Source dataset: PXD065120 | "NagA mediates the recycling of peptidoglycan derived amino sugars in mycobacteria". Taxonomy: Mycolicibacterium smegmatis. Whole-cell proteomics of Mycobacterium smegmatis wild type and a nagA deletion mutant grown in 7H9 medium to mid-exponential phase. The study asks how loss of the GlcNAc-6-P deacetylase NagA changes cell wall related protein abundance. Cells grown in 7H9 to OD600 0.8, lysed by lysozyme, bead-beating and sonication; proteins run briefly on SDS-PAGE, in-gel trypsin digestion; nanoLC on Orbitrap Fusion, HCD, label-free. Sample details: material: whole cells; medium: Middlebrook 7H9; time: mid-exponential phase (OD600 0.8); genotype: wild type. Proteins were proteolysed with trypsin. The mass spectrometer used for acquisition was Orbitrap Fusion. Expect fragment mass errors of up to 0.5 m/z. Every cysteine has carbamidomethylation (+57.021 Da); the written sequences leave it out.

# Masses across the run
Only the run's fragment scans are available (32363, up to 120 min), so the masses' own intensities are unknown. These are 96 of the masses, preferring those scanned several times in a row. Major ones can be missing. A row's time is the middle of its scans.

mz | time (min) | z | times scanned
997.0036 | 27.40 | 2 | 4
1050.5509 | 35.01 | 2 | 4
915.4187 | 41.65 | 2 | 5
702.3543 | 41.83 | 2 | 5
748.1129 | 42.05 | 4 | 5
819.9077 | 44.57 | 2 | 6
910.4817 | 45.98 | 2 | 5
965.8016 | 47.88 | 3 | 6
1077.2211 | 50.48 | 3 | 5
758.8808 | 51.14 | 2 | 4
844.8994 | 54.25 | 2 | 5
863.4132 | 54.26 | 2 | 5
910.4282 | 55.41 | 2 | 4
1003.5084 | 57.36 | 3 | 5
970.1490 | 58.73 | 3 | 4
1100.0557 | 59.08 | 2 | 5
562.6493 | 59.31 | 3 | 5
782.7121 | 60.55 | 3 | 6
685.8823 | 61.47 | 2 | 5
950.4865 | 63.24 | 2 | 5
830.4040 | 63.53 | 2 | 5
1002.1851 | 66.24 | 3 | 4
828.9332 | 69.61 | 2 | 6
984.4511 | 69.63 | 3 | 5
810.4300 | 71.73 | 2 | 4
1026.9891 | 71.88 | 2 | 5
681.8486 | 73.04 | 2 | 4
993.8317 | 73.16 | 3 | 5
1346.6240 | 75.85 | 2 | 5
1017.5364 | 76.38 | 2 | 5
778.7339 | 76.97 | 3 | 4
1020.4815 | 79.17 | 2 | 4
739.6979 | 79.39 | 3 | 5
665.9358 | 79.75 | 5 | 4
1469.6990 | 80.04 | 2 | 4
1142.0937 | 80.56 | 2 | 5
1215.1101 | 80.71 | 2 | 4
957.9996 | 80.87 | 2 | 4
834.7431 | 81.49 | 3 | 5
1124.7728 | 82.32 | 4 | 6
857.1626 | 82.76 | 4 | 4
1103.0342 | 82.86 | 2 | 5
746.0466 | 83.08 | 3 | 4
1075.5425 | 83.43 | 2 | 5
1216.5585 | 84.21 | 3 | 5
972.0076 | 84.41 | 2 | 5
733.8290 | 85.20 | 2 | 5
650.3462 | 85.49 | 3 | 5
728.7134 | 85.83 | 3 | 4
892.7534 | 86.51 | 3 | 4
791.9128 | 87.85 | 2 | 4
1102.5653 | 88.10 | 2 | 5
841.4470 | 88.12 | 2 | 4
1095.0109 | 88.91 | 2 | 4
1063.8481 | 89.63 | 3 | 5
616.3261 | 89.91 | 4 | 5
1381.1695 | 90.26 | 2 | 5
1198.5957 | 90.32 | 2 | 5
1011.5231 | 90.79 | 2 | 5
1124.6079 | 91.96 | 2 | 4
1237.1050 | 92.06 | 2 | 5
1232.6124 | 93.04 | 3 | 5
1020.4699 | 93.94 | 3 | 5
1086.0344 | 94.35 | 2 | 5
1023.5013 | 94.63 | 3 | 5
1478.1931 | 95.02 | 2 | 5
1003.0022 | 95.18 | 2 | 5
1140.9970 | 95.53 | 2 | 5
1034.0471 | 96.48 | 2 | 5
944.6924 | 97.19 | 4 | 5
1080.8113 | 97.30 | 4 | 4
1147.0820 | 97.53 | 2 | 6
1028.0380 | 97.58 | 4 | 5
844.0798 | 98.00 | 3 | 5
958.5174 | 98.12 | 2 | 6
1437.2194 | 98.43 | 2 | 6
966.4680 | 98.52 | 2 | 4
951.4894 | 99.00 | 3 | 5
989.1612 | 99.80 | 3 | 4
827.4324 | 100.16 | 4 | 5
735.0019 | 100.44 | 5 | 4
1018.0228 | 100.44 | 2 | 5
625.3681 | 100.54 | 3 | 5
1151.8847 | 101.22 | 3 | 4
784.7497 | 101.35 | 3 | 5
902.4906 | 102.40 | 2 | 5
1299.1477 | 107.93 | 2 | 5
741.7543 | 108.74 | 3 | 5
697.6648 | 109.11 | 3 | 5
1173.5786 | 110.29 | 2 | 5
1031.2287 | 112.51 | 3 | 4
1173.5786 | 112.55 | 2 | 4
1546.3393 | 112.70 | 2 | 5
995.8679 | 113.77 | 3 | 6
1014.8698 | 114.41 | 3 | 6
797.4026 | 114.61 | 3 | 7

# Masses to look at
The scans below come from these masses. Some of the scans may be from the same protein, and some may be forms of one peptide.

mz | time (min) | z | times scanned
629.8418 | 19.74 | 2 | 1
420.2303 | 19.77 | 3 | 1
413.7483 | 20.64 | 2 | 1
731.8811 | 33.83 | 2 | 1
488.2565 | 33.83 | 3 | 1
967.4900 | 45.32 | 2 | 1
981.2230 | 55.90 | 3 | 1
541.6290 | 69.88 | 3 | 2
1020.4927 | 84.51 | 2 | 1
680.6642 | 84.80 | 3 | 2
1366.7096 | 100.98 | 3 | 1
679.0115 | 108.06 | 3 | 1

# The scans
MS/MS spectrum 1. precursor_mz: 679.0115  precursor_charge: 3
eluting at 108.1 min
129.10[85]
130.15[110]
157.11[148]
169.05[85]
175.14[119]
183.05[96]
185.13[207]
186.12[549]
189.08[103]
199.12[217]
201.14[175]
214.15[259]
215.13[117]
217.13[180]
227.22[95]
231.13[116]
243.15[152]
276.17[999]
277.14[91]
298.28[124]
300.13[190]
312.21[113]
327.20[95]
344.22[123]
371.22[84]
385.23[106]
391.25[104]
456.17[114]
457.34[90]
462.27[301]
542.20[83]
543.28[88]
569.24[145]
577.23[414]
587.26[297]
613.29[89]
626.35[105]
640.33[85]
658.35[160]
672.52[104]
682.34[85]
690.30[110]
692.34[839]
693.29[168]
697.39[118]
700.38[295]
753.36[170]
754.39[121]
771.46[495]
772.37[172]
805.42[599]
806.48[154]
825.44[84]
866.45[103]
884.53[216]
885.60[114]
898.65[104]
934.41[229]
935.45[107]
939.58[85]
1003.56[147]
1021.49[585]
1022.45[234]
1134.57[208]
Suggested sequence: NVLADLAIEAEAATM[+15.9949]LAM[+15.9949]R (fairly confident, 90%)
Protein: Acyl-CoA dehydrogenase (MSMEG_1387, A0QS85)
Peak annotations: {"y1": 175.14, "y7": 825.44, "y11(2+)": 613.29, "b2": 214.15, "b3": 327.20, "b6": 626.35, "b7": 697.39, "b9": 939.58, "b14(2+)": 692.34, "y1-H2O": 157.11, "a2": 186.12}

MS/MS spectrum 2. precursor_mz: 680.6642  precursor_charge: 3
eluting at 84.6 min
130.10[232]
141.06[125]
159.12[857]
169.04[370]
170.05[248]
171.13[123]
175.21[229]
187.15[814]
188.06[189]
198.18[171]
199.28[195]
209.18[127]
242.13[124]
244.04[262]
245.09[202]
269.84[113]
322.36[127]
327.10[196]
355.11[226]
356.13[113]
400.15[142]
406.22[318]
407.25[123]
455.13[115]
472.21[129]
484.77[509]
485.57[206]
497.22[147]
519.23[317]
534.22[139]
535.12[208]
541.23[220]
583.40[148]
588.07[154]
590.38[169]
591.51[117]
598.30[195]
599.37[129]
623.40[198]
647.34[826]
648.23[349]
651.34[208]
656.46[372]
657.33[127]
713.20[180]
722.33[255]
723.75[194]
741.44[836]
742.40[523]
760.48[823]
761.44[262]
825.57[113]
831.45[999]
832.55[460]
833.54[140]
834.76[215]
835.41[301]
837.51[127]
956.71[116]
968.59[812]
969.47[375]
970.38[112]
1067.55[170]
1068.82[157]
Suggested sequence: EGGEWGLDEVHALGALSGSR (confident, 99%)
Protein: Acyl-CoA dehydrogenase (MSMEG_1387, A0QS85)
Peak annotations: {"y1": 175.21, "y4": 406.22, "y5": 519.23, "y6": 590.38, "y7": 647.34, "y8": 760.48, "y9": 831.45, "y10": 968.59, "y10(2+)": 484.77, "y11": 1067.55, "y11(2+)": 534.22, "y13(2+)": 656.46, "y14(2+)": 713.20, "y15(2+)": 741.44, "y16(2+)": 834.76, "b2": 187.15, "b3": 244.04, "y16-H2O(2+)": 825.57, "b2-H2O": 169.04, "b4-H2O": 355.11, "b5-H2O": 541.23, "imm. W": 159.12, "y4 iso1": 407.25, "y7 iso1": 648.23, "y9 iso1": 832.55, "y10 iso1": 969.47}

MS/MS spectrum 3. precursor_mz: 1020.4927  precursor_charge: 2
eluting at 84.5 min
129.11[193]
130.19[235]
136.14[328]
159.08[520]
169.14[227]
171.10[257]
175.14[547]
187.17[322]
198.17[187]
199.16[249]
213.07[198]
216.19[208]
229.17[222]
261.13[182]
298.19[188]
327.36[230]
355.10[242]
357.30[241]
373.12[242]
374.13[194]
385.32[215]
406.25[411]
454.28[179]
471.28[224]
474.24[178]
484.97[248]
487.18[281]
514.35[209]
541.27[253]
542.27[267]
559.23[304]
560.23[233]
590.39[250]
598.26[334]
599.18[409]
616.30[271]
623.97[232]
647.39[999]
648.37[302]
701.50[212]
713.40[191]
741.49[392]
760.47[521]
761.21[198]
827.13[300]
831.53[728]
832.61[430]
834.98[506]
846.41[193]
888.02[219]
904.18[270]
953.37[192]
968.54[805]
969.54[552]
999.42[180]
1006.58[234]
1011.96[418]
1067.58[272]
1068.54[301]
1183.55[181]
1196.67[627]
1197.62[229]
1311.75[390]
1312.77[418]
The same neutral mass as scan 2, at another charge and at about the same time. Shared peaks include scan 2's y6, y7, y8, y9, y10, y10(2+), y11 and y15(2+).
Suggested sequence: EGGEWGLDEVHALGALSGSR (confident, 99%)
Protein: Acyl-CoA dehydrogenase (MSMEG_1387, A0QS85)
Peak annotations: {"y1": 175.14, "y4": 406.25, "y6": 590.39, "y7": 647.39, "y8": 760.47, "y9": 831.53, "y10": 968.54, "y10(2+)": 484.97, "y11": 1067.58, "y12": 1196.67, "y12(2+)": 599.18, "y13": 1311.75, "y15(2+)": 741.49, "b2": 187.17, "b4": 373.12, "b5": 559.23, "b6": 616.30, "b2-H2O": 169.14, "b4-H2O": 355.10, "b5-H2O": 541.27, "b5-NH3": 542.27, "b6-H2O": 598.26, "a3": 216.19, "p-H2O(2+)": 1011.96, "y7 iso1": 648.37, "y9 iso1": 832.61, "y10 iso1": 969.54, "y12 iso1": 1197.62}

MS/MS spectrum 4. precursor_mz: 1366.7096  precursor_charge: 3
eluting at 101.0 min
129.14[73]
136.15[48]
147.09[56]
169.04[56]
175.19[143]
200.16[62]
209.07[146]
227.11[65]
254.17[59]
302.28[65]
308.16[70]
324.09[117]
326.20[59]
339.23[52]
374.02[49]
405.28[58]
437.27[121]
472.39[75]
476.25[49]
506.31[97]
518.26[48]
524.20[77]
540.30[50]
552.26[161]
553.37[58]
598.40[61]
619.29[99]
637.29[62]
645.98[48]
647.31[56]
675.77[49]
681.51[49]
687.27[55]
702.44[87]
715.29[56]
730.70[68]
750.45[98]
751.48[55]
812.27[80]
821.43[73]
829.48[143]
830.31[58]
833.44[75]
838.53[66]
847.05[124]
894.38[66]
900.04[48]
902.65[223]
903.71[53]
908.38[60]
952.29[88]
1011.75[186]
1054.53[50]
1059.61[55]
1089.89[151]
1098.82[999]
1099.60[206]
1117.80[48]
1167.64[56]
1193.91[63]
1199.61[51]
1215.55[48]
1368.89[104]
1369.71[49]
Suggested sequence: AHDLSLLASSGTHAVTNQVPPLEDYNPATSPVLTEALIR (confident, 99%)
Protein: Acyl-CoA dehydrogenase (MSMEG_1387, A0QS85)
Peak annotations: {"y1": 175.19, "y4": 472.39, "y6": 702.44, "y9": 1011.75, "y11": 1199.61, "b2": 209.07, "b3": 324.09, "b4": 437.27, "b5": 524.20, "b6": 637.29, "b7": 750.45, "b8": 821.43, "b9": 908.38, "b13(2+)": 645.98, "b14(2+)": 681.51, "b17(2+)": 838.53, "b18(2+)": 902.65, "b19(2+)": 952.29, "b6-H2O": 619.29, "b17-H2O(2+)": 829.48, "b5-H2O or y9(2+)": 506.31, "y20(2+) or y10": 1098.82, "imm. Y": 136.15, "b7 iso1": 751.48}

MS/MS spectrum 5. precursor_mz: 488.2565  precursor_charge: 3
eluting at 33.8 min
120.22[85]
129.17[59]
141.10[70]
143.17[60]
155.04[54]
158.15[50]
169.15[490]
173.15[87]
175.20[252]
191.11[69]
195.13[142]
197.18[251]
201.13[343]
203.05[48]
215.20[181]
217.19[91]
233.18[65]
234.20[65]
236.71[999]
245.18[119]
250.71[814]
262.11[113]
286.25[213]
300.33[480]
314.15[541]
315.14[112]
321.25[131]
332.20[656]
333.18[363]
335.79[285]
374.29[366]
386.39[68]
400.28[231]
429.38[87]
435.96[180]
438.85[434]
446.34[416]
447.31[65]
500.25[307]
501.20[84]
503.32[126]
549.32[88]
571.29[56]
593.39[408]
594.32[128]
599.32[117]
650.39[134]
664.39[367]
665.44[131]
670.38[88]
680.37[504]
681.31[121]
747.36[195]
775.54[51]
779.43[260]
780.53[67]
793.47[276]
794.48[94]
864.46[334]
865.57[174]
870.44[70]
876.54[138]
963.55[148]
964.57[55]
Suggested sequence: HGHPAVAEAFLASR (confident, 99%)
Protein: Acyl-CoA dehydrogenase (MSMEG_1387, A0QS85)
Peak annotations: {"y1": 175.20, "y2": 262.11, "y3": 333.18, "y4": 446.34, "y5": 593.39, "y6": 664.39, "y7": 793.47, "y8": 864.46, "y9": 963.55, "b2": 195.13, "b3": 332.20, "b4(2+)": 215.20, "b5": 500.25, "b5(2+)": 250.71, "b6": 599.32, "b6(2+)": 300.33, "b7": 670.38, "b7(2+)": 335.79, "b8(2+)": 400.28, "b9": 870.44, "b9(2+)": 435.96, "y1-NH3": 158.15, "y2-NH3": 245.18, "y7-H2O": 775.54, "b3-H2O": 314.15, "a6": 571.29, "b4 or y4-NH3": 429.38, "imm. F": 120.22, "y4 iso1": 447.31, "b5 iso1": 501.20, "y5 iso1": 594.32, "y6 iso1": 665.44, "y7 iso1": 794.48, "y8 iso1": 865.57, "y9 iso1": 964.57}

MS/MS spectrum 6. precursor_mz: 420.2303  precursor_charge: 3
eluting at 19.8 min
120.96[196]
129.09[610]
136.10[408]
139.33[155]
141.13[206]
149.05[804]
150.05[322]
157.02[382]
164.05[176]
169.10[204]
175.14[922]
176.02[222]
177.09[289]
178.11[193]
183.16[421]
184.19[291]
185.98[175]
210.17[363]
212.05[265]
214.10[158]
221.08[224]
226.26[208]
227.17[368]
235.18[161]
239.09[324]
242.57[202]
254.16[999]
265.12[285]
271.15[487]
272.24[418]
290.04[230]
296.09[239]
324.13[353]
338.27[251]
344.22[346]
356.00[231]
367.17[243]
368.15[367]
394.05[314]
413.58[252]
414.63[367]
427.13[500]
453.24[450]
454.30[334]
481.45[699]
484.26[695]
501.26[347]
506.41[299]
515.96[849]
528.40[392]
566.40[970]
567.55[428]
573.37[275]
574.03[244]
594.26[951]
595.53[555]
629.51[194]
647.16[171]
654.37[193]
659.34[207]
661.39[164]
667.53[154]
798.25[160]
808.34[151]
Suggested sequence: NRPILHTHDR (confident, 99%)
Protein: Acyl-CoA dehydrogenase (MSMEG_1387, A0QS85)
Peak annotations: {"y1": 175.14, "y2": 290.04, "y3": 427.13, "y3(2+)": 214.10, "y4": 528.40, "b2": 271.15, "b2(2+)": 136.10, "b3": 368.15, "b4": 481.45, "b5": 594.26, "y1-H2O": 157.02, "p-H2O(3+)": 414.63}

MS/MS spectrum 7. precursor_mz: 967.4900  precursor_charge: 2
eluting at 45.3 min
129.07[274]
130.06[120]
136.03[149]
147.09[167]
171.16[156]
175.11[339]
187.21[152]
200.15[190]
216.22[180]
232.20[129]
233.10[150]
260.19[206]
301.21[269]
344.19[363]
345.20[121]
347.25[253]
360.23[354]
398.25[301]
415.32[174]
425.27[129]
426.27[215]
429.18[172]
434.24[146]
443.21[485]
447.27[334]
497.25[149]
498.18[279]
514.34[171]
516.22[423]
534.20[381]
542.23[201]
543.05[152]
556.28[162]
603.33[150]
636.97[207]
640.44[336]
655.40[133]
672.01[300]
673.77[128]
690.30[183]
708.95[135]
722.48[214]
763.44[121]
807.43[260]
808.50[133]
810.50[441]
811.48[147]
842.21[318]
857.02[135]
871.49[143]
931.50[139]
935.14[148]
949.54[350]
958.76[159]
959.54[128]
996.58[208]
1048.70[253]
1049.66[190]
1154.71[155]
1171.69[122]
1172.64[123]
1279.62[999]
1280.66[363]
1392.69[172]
Suggested sequence: SGAQVVLPADADGHAAGLER (fairly confident, 90%)
Protein: Thiamin pyrophosphokinase, catalytic domain protein (MSMEG_3748, A0QYQ8)
Peak annotations: {"y1": 175.11, "y8": 810.50, "y10": 996.58, "y11(2+)": 556.28, "y13": 1279.62, "y13(2+)": 640.44, "y14": 1392.69, "b3": 216.22, "b4": 344.19, "b5": 443.21, "b6": 542.23, "b7": 655.40, "b5-H2O": 425.27, "b5-NH3": 426.27, "a5": 415.32, "a6": 514.34, "p-H2O(2+)": 958.76, "y8 iso1": 811.48, "y13 iso1": 1280.66}

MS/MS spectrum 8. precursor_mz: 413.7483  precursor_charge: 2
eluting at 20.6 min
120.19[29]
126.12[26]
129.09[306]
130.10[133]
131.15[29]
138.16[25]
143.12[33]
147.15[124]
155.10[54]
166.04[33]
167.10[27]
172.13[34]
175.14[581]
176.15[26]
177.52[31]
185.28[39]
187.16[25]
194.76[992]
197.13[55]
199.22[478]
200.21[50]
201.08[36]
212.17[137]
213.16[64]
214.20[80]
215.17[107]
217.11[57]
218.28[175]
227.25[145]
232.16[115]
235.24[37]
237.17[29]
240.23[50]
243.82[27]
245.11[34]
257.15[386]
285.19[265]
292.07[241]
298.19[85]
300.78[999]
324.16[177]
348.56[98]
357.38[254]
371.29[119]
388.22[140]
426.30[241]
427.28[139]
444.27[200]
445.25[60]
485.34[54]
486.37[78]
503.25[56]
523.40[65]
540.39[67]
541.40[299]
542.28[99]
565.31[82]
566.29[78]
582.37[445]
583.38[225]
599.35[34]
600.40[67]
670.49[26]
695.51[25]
Suggested sequence: ILPDGRR (confident, 98%)
Protein: Acyl-CoA dehydrogenase (MSMEG_1387, A0QS85)
Peak annotations: {"y1": 175.14, "y3": 388.22, "y4": 503.25, "y5": 600.40, "y5(2+)": 300.78, "y6(2+)": 357.38, "b2": 227.25, "b3": 324.16, "y3-NH3": 371.29, "y4-H2O": 485.34, "a2": 199.22}

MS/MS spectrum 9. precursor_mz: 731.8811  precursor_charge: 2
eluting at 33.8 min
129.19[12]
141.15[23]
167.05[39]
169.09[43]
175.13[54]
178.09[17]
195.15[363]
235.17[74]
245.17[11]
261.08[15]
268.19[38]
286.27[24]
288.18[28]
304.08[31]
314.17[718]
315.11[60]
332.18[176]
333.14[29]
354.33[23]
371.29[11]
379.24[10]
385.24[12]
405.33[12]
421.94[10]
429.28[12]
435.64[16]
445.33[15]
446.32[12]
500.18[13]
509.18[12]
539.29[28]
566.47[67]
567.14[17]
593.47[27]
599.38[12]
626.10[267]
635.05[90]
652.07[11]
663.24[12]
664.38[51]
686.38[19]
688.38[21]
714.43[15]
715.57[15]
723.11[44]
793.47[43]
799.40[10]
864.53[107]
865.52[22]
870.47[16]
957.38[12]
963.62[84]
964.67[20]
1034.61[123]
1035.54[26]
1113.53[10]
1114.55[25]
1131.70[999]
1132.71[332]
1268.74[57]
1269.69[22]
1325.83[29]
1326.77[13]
The same neutral mass as scan 5, in a different charge state and at about the same time. Shared peaks include that scan's b3, b9, y1, y5, y6, y7, y8 and y9.
Suggested sequence: HGHPAVAEAFLASR (confident, 99%)
Protein: Acyl-CoA dehydrogenase (MSMEG_1387, A0QS85)
Peak annotations: {"y1": 175.13, "y5": 593.47, "y6": 664.38, "y7": 793.47, "y8": 864.53, "y9": 963.62, "y10": 1034.61, "y11": 1131.70, "y11(2+)": 566.47, "y12": 1268.74, "y12(2+)": 635.05, "y13": 1325.83, "b2": 195.15, "b3": 332.18, "b8": 799.40, "b9": 870.47, "y11-NH3": 1114.55, "y12-H2O(2+)": 626.10, "b3-H2O": 314.17, "a2": 167.05, "a3": 304.08, "p-H2O(2+)": 723.11, "y8 iso1": 865.52, "y9 iso1": 964.67, "y10 iso1": 1035.54, "y11 iso1": 1132.71, "y12 iso1": 1269.69, "y13 iso1": 1326.77}

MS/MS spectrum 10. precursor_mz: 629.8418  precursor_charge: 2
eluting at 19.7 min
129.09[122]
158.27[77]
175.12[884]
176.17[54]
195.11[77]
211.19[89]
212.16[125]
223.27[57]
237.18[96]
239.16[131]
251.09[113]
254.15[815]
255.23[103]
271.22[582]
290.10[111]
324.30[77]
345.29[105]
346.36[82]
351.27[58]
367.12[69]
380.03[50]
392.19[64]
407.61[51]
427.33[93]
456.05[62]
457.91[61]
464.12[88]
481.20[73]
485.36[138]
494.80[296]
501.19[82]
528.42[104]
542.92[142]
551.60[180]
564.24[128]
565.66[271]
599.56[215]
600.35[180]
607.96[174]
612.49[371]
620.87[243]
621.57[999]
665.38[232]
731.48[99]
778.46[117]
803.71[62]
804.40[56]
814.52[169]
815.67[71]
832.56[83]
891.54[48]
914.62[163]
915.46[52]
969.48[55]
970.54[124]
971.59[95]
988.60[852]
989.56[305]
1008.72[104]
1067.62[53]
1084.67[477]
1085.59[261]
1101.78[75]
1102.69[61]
Same neutral mass as scan 6, at another charge and at about the same time. Recurring here: that scan's b2, b4, y1, y2, y3 and y4.
Suggested sequence: NRPILHTHDR (confident, 99%)
Protein: Acyl-CoA dehydrogenase (MSMEG_1387, A0QS85)
Peak annotations: {"y1": 175.12, "y2": 290.10, "y3": 427.33, "y4": 528.42, "y5": 665.38, "y6": 778.46, "y7": 891.54, "y8": 988.60, "y8(2+)": 494.80, "b2": 271.22, "b4": 481.20, "b6": 731.48, "b7": 832.56, "b8": 969.48, "b8(2+)": 485.36, "b9": 1084.67, "b9(2+)": 542.92, "y1-NH3": 158.27, "y5-H2O(2+)": 324.30, "y8-H2O": 970.54, "b2-NH3": 254.15, "b3-NH3": 351.27, "b7-H2O": 814.52, "b9-NH3": 1067.62, "p-H2O(2+)": 620.87, "b7-H2O iso1": 815.67, "y8 iso1": 989.56, "b9 iso1": 1085.59}

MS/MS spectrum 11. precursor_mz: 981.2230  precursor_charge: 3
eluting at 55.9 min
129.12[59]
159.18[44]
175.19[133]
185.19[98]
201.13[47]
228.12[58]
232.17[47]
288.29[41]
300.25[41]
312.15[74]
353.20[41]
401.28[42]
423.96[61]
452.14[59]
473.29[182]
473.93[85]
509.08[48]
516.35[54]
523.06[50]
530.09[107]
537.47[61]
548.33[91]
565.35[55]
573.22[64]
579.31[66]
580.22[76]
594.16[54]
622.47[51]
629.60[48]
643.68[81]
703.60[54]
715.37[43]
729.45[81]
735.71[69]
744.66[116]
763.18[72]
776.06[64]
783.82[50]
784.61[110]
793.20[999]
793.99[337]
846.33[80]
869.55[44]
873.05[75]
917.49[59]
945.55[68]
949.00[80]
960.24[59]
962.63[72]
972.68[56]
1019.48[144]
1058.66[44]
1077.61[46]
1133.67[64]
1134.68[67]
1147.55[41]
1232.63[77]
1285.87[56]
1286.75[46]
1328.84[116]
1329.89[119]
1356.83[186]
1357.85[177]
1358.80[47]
Suggested sequence: YKRGELVVIVAGAPPGTVGSTNLIHVHR selected as M+1 (fairly confident, 90%)
Protein: Pyruvate kinase (pyk, I7GAS3)
Peak annotations: {"y1": 175.19, "y2": 312.15, "y4": 548.33, "y10": 1133.67, "y11": 1232.63, "y14(2+)": 744.66, "y15(2+)": 793.20, "b8": 945.55, "b8(2+)": 473.29, "b9": 1058.66, "b9(2+)": 530.09, "b10(2+)": 579.31, "b12": 1285.87, "b12(2+)": 643.68, "b13": 1356.83, "b15(2+)": 776.06, "b6-H2O": 729.45, "a13": 1328.84, "b12 iso1": 1286.75, "b13 iso1": 1357.85}

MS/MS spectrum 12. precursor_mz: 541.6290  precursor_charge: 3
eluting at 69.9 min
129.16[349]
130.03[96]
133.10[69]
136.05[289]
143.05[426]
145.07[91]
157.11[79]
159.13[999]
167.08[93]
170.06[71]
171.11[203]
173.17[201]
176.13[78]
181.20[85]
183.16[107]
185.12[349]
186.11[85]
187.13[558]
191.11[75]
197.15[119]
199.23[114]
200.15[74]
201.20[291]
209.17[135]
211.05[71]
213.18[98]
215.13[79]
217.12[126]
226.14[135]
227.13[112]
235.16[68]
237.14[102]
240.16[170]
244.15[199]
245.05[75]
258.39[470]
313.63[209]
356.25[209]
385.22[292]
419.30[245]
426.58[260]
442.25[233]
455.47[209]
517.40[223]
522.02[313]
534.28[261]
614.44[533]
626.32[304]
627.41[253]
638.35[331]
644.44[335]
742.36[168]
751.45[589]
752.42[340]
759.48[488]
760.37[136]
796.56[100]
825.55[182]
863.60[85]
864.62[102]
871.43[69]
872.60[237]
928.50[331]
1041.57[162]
Suggested sequence: KAFGAYLIDQPLMR (confident, 99%)
Protein: Acyl-CoA dehydrogenase (MSMEG_1387, A0QS85)
Peak annotations: {"y3": 419.30, "y5": 644.44, "y6": 759.48, "y7": 872.60, "b6": 638.35, "b7": 751.45, "b8": 864.62, "y1-H2O": 157.11, "y5-H2O": 626.32, "b2-NH3": 183.16, "imm. Y": 136.05, "b7 iso1": 752.42, "y6 iso1": 760.37}

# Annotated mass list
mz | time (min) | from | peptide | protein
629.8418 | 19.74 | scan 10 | NRPILHTHDR | Acyl-CoA dehydrogenase (A0QS85)
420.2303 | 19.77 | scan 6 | NRPILHTHDR | Acyl-CoA dehydrogenase (A0QS85)
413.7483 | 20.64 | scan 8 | ILPDGRR | Acyl-CoA dehydrogenase (A0QS85)
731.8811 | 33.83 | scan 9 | HGHPAVAEAFLASR | Acyl-CoA dehydrogenase (A0QS85)
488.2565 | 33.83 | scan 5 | HGHPAVAEAFLASR | Acyl-CoA dehydrogenase (A0QS85)
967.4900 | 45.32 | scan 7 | SGAQVVLPADADGHAAGLER | Thiamin pyrophosphokinase, catalytic domain protein (A0QYQ8)
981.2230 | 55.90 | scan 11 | YKRGELVVIVAGAPPGTVGSTNLIHVHR selected as M+1 | pyk
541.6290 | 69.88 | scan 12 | KAFGAYLIDQPLMR | Acyl-CoA dehydrogenase (A0QS85)
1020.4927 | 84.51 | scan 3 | EGGEWGLDEVHALGALSGSR | Acyl-CoA dehydrogenase (A0QS85)
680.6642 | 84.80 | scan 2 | EGGEWGLDEVHALGALSGSR | Acyl-CoA dehydrogenase (A0QS85)
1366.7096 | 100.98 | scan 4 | AHDLSLLASSGTHAVTNQVPPLEDYNPATSPVLTEALIR | Acyl-CoA dehydrogenase (A0QS85)
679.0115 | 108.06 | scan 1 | NVLADLAIEAEAATM[+15.9949]LAM[+15.9949]R | Acyl-CoA dehydrogenase (A0QS85)

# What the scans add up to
- Scans 1, 2, 3, 4, 5, 6, 8, 9, 10 and 12: 7 peptides of Acyl-CoA dehydrogenase (MSMEG_1387, A0QS85). These scans cover residues 2-60, 72-81, 247-253, 329-361 and 509-522 of its 551 residues.